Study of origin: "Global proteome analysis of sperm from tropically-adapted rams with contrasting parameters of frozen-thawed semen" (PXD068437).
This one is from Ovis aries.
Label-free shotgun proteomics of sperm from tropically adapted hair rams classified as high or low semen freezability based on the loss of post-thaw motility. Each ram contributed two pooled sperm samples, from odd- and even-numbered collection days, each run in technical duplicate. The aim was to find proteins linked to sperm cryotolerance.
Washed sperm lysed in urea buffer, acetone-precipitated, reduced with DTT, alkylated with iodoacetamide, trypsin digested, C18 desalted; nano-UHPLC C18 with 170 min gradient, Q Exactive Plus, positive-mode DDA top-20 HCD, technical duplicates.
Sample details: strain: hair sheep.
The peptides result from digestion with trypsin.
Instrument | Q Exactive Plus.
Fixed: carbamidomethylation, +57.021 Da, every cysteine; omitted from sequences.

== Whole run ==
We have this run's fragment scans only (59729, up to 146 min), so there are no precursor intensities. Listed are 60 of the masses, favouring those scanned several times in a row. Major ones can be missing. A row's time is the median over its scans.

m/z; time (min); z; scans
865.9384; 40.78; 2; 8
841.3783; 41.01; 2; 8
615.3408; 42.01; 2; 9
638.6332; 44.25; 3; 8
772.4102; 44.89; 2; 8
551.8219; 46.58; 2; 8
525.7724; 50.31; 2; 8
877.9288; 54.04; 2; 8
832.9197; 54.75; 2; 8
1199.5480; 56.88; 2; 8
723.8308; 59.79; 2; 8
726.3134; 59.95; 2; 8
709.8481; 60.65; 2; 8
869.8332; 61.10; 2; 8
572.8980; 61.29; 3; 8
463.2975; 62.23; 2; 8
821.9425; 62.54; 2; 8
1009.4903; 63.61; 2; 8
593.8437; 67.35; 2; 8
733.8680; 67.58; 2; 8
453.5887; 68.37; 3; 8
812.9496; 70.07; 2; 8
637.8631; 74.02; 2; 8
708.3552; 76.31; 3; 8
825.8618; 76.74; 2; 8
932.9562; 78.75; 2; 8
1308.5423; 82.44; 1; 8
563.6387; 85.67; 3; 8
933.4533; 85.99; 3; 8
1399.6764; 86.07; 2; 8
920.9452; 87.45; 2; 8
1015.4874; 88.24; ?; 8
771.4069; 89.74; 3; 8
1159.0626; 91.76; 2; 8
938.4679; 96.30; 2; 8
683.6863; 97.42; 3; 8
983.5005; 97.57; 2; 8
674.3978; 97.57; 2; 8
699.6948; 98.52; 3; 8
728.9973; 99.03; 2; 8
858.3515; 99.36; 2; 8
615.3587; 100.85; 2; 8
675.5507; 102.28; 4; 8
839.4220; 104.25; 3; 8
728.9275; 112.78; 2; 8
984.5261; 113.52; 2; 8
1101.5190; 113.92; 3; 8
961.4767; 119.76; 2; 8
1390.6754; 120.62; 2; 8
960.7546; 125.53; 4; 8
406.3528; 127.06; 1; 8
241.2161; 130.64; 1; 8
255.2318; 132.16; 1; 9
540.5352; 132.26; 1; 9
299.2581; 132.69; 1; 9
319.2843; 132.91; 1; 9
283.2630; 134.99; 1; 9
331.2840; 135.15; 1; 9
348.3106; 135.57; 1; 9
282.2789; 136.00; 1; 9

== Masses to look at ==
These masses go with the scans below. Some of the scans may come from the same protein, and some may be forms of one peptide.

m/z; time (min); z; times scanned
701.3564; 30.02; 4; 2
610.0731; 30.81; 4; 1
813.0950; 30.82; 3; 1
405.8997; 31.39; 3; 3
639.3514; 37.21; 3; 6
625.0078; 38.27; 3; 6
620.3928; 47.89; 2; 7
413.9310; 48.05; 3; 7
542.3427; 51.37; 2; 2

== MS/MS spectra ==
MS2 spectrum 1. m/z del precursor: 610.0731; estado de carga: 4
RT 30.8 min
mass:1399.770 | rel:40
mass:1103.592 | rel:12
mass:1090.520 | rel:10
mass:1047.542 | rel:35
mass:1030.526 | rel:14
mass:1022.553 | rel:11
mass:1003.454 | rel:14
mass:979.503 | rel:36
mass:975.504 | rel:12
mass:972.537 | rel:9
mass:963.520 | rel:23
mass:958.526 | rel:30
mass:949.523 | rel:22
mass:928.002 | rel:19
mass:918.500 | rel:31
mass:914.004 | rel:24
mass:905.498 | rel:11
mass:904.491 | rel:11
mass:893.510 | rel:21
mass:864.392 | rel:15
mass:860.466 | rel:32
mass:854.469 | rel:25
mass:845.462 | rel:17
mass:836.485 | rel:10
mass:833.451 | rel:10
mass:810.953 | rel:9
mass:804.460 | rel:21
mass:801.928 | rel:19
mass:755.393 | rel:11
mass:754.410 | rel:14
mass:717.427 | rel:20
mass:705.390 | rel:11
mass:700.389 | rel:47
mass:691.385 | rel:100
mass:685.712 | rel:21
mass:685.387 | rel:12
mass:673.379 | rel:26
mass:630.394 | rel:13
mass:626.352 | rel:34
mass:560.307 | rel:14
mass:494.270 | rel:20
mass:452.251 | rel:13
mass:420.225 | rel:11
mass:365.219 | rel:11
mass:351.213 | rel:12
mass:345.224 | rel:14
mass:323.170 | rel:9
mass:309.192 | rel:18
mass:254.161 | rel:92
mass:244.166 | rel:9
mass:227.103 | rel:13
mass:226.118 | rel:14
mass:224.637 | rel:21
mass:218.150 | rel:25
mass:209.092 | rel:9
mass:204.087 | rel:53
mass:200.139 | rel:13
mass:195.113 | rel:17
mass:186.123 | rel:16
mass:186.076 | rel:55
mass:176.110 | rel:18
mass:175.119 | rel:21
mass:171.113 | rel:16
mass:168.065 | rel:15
Proposed sequence: no confident match

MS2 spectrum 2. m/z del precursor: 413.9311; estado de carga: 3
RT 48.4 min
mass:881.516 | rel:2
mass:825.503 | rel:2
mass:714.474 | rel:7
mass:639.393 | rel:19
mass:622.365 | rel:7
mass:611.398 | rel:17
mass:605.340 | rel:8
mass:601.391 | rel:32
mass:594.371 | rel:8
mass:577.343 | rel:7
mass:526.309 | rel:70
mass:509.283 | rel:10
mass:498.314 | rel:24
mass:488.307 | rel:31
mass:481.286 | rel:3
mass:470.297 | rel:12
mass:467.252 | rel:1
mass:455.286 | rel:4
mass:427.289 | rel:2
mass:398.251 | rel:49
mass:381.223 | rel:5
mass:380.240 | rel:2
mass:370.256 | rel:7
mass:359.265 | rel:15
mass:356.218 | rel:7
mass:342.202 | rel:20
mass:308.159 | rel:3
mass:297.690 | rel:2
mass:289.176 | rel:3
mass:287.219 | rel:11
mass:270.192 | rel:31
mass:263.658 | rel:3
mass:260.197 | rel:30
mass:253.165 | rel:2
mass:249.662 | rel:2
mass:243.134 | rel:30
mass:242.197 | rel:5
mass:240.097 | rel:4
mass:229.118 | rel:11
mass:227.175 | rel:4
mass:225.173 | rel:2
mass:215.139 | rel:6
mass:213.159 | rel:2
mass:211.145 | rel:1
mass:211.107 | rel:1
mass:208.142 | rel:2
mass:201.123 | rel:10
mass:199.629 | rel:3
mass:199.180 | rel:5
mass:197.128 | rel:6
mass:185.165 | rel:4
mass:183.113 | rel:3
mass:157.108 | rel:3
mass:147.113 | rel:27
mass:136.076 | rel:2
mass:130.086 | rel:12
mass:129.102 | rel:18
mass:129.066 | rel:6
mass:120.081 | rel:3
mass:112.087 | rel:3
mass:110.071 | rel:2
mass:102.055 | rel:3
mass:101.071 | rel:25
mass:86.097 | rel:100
Proposed sequence: RLQQLIEVLK (99%)
Fragment ions: [(86.097, "imm(L/I)"), (101.071, "imm(Q)"), (102.055, "imm(E)"), (112.087, "imm(R-NH3)"), (129.102, "y(1)-H2O"), (130.086, "y(1)-NH3"), (147.113, "y(1)"), (185.165, "int. VL-CO"), (199.180, "int. LI-CO"), (199.629, "b(3)²⁺"), (201.123, "int. EV-CO"), (211.107, "int. EV-H2O"), (213.159, "int. VL"), (215.139, "int. IE-CO"), (227.175, "int. LI"), (229.118, "int. EV"), (242.197, "a(2)"), (243.134, "int. IE"), (253.165, "b(2)-NH3"), (260.197, "y(2)"), (263.658, "b(4)²⁺"), (270.192, "b(2)"), (342.202, "int. IEV"), (356.218, "int. LIE"), (359.265, "y(3)"), (370.256, "a(3)"), (380.240, "b(3)-H2O"), (381.223, "b(3)-NH3"), (398.251, "b(3)"), (455.286, "int. LIEV"), (470.297, "y(4)-H2O"), (488.307, "y(4)"), (498.314, "a(4)"), (509.283, "b(4)-NH3"), (526.309, "b(4)"), (601.391, "y(5)"), (611.398, "a(5)"), (622.365, "b(5)-NH3"), (639.393, "b(5)"), (714.474, "y(6)"), (825.503, "y(7)-NH3"), (881.516, "b(7)")]

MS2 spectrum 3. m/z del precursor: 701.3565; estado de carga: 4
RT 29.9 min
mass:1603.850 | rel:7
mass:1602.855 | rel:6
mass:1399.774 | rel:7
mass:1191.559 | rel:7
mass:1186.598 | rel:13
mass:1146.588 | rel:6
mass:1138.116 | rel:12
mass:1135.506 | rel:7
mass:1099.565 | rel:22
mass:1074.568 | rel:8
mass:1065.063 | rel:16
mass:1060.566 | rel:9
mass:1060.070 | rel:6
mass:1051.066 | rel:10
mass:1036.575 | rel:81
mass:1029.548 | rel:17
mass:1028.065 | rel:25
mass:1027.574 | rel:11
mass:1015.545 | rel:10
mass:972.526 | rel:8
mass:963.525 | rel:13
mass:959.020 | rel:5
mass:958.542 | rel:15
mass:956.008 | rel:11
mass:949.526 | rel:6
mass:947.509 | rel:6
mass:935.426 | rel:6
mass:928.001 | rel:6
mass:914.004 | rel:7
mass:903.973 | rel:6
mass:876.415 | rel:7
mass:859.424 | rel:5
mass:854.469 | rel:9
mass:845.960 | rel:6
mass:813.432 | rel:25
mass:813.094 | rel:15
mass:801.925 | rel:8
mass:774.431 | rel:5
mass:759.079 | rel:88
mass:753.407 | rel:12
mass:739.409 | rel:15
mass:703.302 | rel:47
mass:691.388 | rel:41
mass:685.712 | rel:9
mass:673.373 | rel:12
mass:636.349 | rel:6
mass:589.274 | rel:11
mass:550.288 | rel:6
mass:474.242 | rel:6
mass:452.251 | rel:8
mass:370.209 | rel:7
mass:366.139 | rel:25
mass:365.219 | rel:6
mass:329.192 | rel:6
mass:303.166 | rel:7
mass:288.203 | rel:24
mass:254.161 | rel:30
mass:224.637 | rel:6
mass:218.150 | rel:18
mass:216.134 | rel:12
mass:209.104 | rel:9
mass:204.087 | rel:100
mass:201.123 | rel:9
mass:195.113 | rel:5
Proposed sequence: RPPPPQPSTRPPQALSFAK with O-linked sugar of composition HexNAc2Hex2 (+730.264 Da); the site is not settled (90%)
Fragment ions: [(195.113, "int. PP"), (201.123, "y(2)-NH3"), (204.087, "HexNAc"), (218.150, "y(2)"), (224.637, "b(4)²⁺"), (254.161, "b(2)"), (365.219, "y(3)"), (366.139, "HexHexNAc"), (452.251, "y(4)"), (636.349, "int. PSTRPP"), (673.373, "b(6)"), (691.388, "y(13)-H2O²⁺"), (753.407, "b(7)-NH3"), (759.079, "Y1³⁺"), (845.960, "b(16)-NH3²⁺"), (854.469, "b(16)²⁺"), (928.001, "b(17)²⁺"), (949.526, "y(18)-H2O²⁺"), (958.542, "y(9)"), (963.525, "b(18)²⁺"), (1036.575, "Y0²⁺"), (1138.116, "Y1²⁺"), (1399.774, "y(13)")]

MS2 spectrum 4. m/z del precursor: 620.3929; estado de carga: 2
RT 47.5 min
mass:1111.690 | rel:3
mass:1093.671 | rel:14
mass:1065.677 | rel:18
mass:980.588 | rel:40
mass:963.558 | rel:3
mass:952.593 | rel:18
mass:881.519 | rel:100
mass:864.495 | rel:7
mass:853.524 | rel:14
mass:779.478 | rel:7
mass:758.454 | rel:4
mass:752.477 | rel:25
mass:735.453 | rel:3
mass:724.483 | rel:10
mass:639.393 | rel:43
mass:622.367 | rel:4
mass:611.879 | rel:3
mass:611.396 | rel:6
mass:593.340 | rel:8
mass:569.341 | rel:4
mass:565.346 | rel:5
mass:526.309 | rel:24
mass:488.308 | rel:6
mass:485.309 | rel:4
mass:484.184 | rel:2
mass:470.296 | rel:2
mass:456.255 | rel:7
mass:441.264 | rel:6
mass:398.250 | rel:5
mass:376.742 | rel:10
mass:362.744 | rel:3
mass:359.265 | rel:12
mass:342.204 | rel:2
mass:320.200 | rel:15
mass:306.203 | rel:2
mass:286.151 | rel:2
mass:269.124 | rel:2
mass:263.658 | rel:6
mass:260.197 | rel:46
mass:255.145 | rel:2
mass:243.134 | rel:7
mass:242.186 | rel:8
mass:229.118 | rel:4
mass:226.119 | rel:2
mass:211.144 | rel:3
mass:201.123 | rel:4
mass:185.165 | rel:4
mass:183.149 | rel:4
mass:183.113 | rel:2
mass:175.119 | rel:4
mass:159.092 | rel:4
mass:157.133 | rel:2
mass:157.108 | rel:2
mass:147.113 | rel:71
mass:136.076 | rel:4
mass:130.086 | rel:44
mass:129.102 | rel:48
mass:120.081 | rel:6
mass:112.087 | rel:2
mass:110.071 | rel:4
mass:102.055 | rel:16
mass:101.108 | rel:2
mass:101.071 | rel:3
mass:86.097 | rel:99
The same neutral mass as scan 2, at another charge. Recurring here: that scan's b(3), b(4), b(5), b(7), y(1), y(2), y(3) and y(4).
Proposed sequence: RLQQLIEVLK (99%)
Fragment ions: [(86.097, "imm(L/I)"), (101.071, "imm(Q)"), (101.108, "imm(K)"), (102.055, "imm(E)"), (112.087, "imm(R-NH3)"), (129.102, "y(1)-H2O"), (130.086, "y(1)-NH3"), (147.113, "y(1)"), (201.123, "int. EV-CO"), (229.118, "int. EV"), (242.186, "y(2)-H2O"), (243.134, "int. IE"), (260.197, "y(2)"), (320.200, "b(5)²⁺"), (342.204, "int. IEV"), (359.265, "y(3)"), (376.742, "b(6)²⁺"), (398.250, "b(3)"), (441.264, "b(7)²⁺"), (470.296, "y(4)-H2O"), (488.308, "y(4)"), (526.309, "b(4)"), (611.396, "a(5)"), (611.879, "p-NH3²⁺"), (622.367, "b(5)-NH3"), (639.393, "b(5)"), (724.483, "a(6)"), (735.453, "b(6)-NH3"), (752.477, "b(6)"), (853.524, "a(7)"), (864.495, "b(7)-NH3"), (881.519, "b(7)"), (952.593, "a(8)"), (963.558, "b(8)-NH3"), (980.588, "b(8)"), (1065.677, "a(9)"), (1093.671, "b(9)")]
Probable second peptide in the scan: ERPPLPPCEPILPSPR/3 at m/z 619.00, with y(1) 175.119, b(2) 286.151, y(4) 456.255, y(5) 569.341, b(5) 593.340, y(7) 779.478

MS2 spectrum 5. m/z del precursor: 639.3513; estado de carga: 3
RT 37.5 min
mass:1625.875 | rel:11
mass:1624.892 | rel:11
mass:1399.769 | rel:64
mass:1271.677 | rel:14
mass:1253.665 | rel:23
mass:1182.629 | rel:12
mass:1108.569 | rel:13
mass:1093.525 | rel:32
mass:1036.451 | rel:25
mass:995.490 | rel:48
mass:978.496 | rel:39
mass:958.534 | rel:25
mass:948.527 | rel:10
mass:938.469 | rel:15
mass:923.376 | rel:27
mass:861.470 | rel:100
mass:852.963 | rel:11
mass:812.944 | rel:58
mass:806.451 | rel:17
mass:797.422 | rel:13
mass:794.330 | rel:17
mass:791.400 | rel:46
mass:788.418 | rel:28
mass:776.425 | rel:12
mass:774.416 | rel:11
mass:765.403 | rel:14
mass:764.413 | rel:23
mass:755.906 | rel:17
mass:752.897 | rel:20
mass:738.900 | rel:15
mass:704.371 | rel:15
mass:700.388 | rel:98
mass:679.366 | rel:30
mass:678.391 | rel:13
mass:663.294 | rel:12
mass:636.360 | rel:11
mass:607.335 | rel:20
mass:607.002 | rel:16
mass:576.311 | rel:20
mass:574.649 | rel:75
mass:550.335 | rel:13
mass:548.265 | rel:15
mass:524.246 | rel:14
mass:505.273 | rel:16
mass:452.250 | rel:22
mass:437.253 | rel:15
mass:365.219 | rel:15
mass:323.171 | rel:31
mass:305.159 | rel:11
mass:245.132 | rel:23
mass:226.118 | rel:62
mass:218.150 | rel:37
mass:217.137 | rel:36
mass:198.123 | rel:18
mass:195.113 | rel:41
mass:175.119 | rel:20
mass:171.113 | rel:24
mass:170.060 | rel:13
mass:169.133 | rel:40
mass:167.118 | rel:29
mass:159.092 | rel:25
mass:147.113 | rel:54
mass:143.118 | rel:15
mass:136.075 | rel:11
Proposed sequence: PPPPQPSTRPPQALSFAK (99%)
Fragment ions: [(147.113, "y(1)"), (167.118, "a(2)"), (195.113, "b(2)"), (218.150, "y(2)"), (323.171, "int. PPQ"), (365.219, "y(3)"), (452.250, "y(4)"), (574.649, "y(16)³⁺"), (607.002, "y(17)³⁺"), (607.335, "y(17)³⁺+i"), (700.388, "y(13)²⁺"), (755.906, "y(14)-NH3²⁺"), (764.413, "y(14)²⁺"), (776.425, "b(15)²⁺"), (812.944, "y(15)²⁺"), (852.963, "y(16)-NH3²⁺"), (958.534, "y(9)"), (1399.769, "y(13)"), (1624.892, "y(15)")]

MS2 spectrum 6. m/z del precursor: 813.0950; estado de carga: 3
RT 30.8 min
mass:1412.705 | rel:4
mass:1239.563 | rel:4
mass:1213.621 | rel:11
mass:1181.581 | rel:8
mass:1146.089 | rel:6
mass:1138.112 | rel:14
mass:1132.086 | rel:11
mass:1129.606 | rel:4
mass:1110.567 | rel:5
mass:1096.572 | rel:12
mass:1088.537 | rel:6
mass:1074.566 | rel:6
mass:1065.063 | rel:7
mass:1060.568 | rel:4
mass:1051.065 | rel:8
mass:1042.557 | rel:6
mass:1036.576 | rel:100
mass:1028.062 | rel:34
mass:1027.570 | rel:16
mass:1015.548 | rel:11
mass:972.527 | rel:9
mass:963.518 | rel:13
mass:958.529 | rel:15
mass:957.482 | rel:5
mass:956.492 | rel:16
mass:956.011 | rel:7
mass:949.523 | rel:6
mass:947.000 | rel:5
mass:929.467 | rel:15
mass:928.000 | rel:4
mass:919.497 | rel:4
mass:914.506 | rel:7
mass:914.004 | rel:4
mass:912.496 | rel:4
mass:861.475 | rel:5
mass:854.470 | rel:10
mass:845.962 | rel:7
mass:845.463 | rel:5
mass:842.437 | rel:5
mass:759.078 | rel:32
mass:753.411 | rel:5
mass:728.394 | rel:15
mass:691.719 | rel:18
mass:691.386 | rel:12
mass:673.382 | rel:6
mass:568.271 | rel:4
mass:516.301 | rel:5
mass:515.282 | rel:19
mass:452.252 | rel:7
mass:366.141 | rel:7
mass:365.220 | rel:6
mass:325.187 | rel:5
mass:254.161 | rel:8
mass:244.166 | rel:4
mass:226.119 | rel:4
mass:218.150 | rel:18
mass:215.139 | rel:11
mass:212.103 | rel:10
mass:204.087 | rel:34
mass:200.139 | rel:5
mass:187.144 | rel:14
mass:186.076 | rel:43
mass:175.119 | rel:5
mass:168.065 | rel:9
Proposed sequence: RPPPPQPSTRPPQALSFAK with O-linked sugar of composition HexNAc1Hex1 (+365.132 Da) (unlocalised) (90%)
Fragment ions: [(168.065, "HexNAc-2H2O"), (186.076, "HexNAc-H2O"), (200.139, "y(2)-H2O"), (204.087, "HexNAc"), (218.150, "y(2)"), (226.119, "int. PQ"), (254.161, "b(2)"), (365.220, "y(3)"), (366.141, "HexHexNAc"), (452.252, "y(4)"), (673.382, "b(6)"), (691.386, "y(13)-H2O²⁺"), (753.411, "b(7)-NH3"), (759.078, "Y1³⁺"), (845.463, "b(16)-H2O²⁺"), (845.962, "b(16)-NH3²⁺"), (854.470, "b(16)²⁺"), (861.475, "y(8)"), (919.497, "b(17)-NH3²⁺"), (928.000, "b(17)²⁺"), (949.523, "y(18)-H2O²⁺"), (958.529, "b(9)"), (963.518, "b(18)²⁺"), (1036.576, "Y0²⁺"), (1138.112, "Y1²⁺")]

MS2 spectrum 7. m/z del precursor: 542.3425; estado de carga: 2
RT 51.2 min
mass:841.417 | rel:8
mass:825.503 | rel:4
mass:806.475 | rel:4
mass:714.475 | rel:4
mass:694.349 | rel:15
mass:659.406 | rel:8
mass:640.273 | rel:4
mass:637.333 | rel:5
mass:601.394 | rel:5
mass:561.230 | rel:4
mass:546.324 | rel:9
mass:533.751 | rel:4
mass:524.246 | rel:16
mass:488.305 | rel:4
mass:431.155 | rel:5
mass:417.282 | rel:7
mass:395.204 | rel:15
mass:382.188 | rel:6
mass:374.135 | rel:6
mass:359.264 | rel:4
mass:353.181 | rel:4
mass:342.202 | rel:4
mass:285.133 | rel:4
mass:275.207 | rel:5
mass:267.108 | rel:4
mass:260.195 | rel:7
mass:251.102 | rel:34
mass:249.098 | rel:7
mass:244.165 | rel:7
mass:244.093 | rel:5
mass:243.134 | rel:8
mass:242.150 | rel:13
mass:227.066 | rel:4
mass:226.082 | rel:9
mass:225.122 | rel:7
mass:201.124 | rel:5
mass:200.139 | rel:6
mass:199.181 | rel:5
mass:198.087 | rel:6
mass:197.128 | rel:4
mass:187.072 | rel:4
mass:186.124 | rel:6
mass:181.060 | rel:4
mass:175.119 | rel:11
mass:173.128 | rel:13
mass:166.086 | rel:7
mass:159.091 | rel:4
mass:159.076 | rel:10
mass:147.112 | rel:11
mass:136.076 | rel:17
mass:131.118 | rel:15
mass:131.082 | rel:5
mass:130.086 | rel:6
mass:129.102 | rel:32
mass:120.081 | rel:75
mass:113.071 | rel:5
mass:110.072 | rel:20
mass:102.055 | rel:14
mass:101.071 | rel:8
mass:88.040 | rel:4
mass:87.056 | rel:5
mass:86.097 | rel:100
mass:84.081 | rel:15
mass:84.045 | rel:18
Against scan 4, this peptide measures about 156.10 Da lighter. Shared peaks include scan 4's y(1), y(2), y(3) and y(4). Shifted by that mass: that scan's b(3) to 242.150 (b(2) here).
Proposed sequence: LQQLIEVLK (99%)
Fragment ions: [(84.045, "imm(E-H2O)"), (84.081, "imm(K-NH3)"), (86.097, "imm(L/I)"), (101.071, "imm(Q)"), (102.055, "imm(E)"), (129.102, "y(1)-H2O"), (130.086, "y(1)-NH3"), (147.112, "y(1)"), (225.122, "b(2)-NH3"), (242.150, "b(2)"), (260.195, "y(2)"), (342.202, "int. IEV"), (353.181, "b(3)-NH3"), (359.264, "y(3)"), (488.305, "y(4)"), (601.394, "y(5)"), (714.475, "y(6)"), (806.475, "b(7)-H2O"), (825.503, "y(7)-NH3")]

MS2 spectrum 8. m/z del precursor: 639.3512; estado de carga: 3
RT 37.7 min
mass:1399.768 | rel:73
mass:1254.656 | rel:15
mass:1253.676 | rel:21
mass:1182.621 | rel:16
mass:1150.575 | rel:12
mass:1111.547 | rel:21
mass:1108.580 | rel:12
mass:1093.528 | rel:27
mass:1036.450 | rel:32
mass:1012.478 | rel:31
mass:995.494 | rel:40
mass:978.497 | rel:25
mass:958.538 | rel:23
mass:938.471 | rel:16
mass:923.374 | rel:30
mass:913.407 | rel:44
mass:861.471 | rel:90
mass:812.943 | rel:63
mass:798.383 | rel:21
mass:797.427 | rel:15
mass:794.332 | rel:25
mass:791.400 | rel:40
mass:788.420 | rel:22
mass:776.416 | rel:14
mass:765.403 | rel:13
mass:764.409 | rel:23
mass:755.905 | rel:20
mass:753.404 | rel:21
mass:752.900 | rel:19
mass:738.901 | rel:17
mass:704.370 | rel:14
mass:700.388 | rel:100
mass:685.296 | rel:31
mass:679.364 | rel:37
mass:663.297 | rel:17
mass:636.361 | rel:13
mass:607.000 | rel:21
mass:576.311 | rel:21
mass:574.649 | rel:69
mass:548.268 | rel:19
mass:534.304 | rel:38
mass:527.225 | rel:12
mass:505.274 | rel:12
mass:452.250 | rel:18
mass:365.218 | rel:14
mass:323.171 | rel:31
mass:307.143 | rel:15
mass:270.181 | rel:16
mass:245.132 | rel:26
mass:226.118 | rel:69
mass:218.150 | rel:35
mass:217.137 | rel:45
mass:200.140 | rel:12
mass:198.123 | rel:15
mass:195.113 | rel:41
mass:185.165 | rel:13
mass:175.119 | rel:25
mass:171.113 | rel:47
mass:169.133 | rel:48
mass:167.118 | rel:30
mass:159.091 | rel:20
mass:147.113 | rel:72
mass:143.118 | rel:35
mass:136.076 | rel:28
Same precursor as scan 5 and at about the same time. Recurring here: that scan's y(4), y(9), y(13), y(13)²⁺, y(14)²⁺, y(15)²⁺, y(16)³⁺ and y(17)³⁺.
Proposed sequence: PPPPQPSTRPPQALSFAK (99%)
Fragment ions: [(147.113, "y(1)"), (167.118, "a(2)"), (195.113, "b(2)"), (200.140, "y(2)-H2O"), (218.150, "y(2)"), (323.171, "int. PPQ"), (365.218, "y(3)"), (452.250, "y(4)"), (574.649, "y(16)³⁺"), (607.000, "y(17)³⁺"), (700.388, "y(13)²⁺"), (755.905, "y(14)-NH3²⁺"), (764.409, "y(14)²⁺"), (776.416, "b(15)²⁺"), (812.943, "y(15)²⁺"), (958.538, "y(9)"), (1399.768, "y(13)")]

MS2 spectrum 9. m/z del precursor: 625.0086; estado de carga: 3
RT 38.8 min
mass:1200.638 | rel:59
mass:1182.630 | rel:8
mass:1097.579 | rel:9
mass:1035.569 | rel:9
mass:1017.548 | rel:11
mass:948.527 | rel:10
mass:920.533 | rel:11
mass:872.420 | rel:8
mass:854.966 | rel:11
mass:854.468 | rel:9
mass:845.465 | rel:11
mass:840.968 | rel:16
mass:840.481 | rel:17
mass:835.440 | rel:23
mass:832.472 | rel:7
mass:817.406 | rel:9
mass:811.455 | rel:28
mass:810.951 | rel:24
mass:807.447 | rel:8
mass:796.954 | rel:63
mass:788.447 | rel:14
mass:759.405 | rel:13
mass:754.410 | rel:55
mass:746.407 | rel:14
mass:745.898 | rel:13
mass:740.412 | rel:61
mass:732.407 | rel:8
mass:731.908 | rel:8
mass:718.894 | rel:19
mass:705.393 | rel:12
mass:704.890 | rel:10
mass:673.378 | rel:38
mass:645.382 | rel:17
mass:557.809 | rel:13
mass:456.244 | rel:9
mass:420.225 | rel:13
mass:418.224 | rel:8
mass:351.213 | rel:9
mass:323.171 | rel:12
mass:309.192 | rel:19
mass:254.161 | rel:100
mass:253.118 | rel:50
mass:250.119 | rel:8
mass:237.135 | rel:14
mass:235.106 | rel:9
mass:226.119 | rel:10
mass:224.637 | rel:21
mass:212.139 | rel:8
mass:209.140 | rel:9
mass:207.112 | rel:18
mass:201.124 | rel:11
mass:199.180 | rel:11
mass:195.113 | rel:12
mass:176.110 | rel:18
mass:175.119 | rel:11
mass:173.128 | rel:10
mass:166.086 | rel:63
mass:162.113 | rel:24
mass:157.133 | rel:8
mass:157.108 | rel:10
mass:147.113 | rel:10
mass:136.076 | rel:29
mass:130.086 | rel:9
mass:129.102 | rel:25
Proposed sequence: RPPPPQPSTRPPQALSF (99%)
Fragment ions: [(166.086, "y(1)"), (173.128, "int. LS-CO"), (176.110, "b(3)²⁺"), (195.113, "int. PP"), (201.124, "int. LS"), (224.637, "b(4)²⁺"), (226.119, "int. PQ"), (235.106, "y(2)-H2O"), (237.135, "b(2)-NH3"), (253.118, "y(2)"), (254.161, "b(2)"), (323.171, "int. PPQ"), (351.213, "b(3)"), (420.225, "int. PPPQ"), (557.809, "b(10)²⁺"), (645.382, "a(6)"), (673.378, "b(6)"), (718.894, "b(13)²⁺"), (745.898, "b(14)-NH3²⁺"), (754.410, "b(14)²⁺"), (759.405, "y(7)"), (810.951, "b(15)²⁺"), (811.455, "b(15)²⁺+i"), (845.465, "b(16)-H2O²⁺"), (854.468, "b(16)²⁺"), (854.966, "b(16)²⁺+i"), (1097.579, "b(10)-NH3"), (1182.630, "y(11)-H2O"), (1200.638, "y(11)")]

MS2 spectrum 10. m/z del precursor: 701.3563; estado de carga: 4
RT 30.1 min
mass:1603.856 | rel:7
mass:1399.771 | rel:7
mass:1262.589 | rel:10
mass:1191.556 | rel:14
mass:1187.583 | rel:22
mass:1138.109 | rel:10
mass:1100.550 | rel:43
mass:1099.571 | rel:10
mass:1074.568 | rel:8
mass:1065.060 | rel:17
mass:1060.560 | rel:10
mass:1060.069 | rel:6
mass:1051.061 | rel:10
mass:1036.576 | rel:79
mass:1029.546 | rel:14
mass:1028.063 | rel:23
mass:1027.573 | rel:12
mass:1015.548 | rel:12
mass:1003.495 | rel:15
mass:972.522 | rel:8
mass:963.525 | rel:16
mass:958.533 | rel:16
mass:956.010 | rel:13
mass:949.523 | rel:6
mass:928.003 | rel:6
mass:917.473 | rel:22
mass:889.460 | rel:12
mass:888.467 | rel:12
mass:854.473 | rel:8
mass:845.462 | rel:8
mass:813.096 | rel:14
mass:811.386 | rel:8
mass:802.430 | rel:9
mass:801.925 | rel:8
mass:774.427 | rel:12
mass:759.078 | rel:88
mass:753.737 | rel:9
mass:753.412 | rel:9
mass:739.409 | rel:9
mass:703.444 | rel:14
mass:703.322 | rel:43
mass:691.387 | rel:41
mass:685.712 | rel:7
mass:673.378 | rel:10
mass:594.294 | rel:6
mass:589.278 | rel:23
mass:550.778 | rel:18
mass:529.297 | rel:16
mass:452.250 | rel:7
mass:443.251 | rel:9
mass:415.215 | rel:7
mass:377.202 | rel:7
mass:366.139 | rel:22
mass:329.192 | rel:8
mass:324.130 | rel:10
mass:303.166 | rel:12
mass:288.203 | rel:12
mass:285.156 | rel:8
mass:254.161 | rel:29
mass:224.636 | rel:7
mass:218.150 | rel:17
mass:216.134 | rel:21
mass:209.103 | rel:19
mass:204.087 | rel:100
Proposed sequence: RPPPPQPSTRPPQALSFAK, carrying O-linked sugar of composition HexNAc2Hex2 (+730.264 Da) at an undetermined site (90%)
Fragment ions: [(204.087, "HexNAc"), (218.150, "y(2)"), (224.636, "b(4)²⁺"), (254.161, "b(2)"), (366.139, "HexHexNAc"), (377.202, "b(7)-NH3²⁺"), (452.250, "y(4)"), (673.378, "b(6)"), (691.387, "y(13)-H2O²⁺"), (759.078, "Y1³⁺"), (845.462, "b(16)-H2O²⁺"), (854.473, "b(16)²⁺"), (928.003, "b(17)²⁺"), (949.523, "y(18)-H2O²⁺"), (958.533, "y(9)"), (963.525, "b(18)²⁺"), (1036.576, "Y0²⁺"), (1138.109, "Y1²⁺"), (1399.771, "y(13)")]

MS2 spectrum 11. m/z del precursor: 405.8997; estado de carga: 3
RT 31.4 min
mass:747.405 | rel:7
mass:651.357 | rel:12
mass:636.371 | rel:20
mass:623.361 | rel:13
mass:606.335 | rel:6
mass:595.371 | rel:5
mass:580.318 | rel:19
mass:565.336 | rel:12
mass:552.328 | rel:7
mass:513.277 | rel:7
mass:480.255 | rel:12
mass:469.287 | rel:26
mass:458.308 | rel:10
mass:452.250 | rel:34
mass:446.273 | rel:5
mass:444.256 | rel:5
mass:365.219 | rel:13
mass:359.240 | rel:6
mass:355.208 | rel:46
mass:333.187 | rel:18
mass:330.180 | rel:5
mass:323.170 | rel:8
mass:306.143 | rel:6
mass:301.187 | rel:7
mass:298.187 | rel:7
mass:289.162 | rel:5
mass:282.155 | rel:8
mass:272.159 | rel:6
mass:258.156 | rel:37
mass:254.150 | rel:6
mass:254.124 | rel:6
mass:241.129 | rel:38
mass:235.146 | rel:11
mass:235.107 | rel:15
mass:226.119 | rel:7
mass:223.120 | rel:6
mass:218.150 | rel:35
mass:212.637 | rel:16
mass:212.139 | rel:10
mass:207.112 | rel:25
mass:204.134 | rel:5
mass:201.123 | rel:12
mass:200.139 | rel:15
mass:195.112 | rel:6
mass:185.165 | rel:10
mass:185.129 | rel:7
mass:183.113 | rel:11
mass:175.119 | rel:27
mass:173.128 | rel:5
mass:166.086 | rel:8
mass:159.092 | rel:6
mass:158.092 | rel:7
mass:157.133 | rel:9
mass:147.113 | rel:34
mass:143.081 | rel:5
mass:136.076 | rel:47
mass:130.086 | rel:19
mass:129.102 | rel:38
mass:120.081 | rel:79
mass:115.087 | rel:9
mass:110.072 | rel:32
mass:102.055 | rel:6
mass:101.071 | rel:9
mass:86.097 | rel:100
Against scan 8, the neutral mass is about 700.35 Da lighter. Recurring here: that scan's y(1), y(2), y(3) and y(4).
Proposed sequence: TRPPQALSFAK (99%)
Fragment ions: [(86.097, "imm(L/I)"), (101.071, "imm(Q)"), (120.081, "imm(F)"), (129.102, "y(1)-H2O"), (130.086, "y(1)-NH3"), (147.113, "y(1)"), (157.133, "int. AL-CO"), (183.113, "y(3)²⁺"), (185.129, "int. AL"), (195.112, "int. PP"), (200.139, "y(2)-H2O"), (201.123, "y(2)-NH3"), (207.112, "int. SF-CO"), (218.150, "y(2)"), (226.119, "int. PQ"), (235.107, "int. SF"), (241.129, "b(2)-NH3"), (254.150, "int. ALS-H2O"), (258.156, "b(2)"), (272.159, "int. ALS"), (306.143, "int. SFA"), (323.170, "int. PPQ"), (355.208, "b(3)"), (365.219, "y(3)"), (452.250, "y(4)"), (552.328, "a(5)"), (565.336, "y(5)"), (580.318, "b(5)"), (623.361, "a(6)"), (636.371, "y(6)"), (651.357, "b(6)")]

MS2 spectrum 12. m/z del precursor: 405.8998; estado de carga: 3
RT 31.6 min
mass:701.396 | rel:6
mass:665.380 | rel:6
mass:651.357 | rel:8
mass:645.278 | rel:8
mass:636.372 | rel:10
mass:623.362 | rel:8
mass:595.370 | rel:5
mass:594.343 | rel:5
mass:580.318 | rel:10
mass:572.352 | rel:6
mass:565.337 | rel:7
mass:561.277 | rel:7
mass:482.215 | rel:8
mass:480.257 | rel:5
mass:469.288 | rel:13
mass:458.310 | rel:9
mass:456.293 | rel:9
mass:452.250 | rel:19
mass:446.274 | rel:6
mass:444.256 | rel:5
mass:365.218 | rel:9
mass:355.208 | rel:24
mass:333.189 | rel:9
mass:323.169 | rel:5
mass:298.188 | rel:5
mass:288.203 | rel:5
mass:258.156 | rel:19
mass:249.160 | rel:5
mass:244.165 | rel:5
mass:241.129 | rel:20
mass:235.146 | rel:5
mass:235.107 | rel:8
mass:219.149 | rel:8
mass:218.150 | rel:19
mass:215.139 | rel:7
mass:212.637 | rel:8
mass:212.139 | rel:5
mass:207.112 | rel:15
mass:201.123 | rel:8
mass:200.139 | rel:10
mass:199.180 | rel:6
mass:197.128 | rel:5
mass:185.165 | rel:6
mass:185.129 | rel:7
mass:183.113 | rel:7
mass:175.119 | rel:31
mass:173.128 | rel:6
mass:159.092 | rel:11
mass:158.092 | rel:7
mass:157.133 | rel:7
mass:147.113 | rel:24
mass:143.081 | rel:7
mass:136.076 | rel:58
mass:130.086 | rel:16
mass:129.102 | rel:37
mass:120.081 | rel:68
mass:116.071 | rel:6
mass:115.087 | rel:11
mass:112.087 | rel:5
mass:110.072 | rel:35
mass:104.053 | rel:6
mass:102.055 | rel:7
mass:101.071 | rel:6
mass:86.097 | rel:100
The same precursor as scan 11 and at about the same time. Shared peaks include scan 11's b(6), y(1), y(2), y(3), y(3)²⁺, y(4), y(5) and y(6).
Proposed sequence: TRPPQALSFAK (99%)
Fragment ions: [(86.097, "imm(L/I)"), (101.071, "imm(Q)"), (112.087, "imm(R-NH3)"), (120.081, "imm(F)"), (129.102, "y(1)-H2O"), (130.086, "y(1)-NH3"), (147.113, "y(1)"), (157.133, "int. AL-CO"), (183.113, "y(3)²⁺"), (185.129, "int. AL"), (200.139, "y(2)-H2O"), (201.123, "y(2)-NH3"), (207.112, "int. SF-CO"), (218.150, "y(2)"), (235.107, "int. SF"), (241.129, "b(2)-NH3"), (258.156, "b(2)"), (323.169, "int. PPQ"), (355.208, "b(3)"), (365.218, "y(3)"), (452.250, "y(4)"), (565.337, "y(5)"), (580.318, "b(5)"), (623.362, "a(6)"), (636.372, "y(6)"), (651.357, "b(6)")]

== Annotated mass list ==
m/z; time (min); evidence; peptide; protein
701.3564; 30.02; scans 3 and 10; RPPPPQPSTRPPQALSFAK and O-linked sugar of composition HexNAc2Hex2 (+730.264 Da), position not fixed by the fragments; Acrosin (A0A836D4Z8)
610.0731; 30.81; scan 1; unlabelled; -
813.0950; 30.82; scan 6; RPPPPQPSTRPPQALSFAK + O-linked sugar of composition HexNAc1Hex1 (+365.132 Da) (site open); Acrosin (A0A836D4Z8)
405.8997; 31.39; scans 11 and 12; TRPPQALSFAK; Acrosin (A0A836D4Z8)
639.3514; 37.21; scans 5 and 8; PPPPQPSTRPPQALSFAK; Acrosin (A0A836D4Z8)
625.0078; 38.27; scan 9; RPPPPQPSTRPPQALSF; Acrosin (A0A836D4Z8)
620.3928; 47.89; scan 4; RLQQLIEVLK; Acrosin (A0A836D4Z8)
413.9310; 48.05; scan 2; RLQQLIEVLK; Acrosin (A0A836D4Z8)
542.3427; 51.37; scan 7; LQQLIEVLK; Acrosin (A0A836D4Z8)

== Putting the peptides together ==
- Scans 2, 3, 4, 5, 6, 7, 8, 9, 10, 11 and 12: 6 peptides of Acrosin (JEQ12_015287, A0A836D4Z8). These scans cover residues 354-382 of its 406 residues.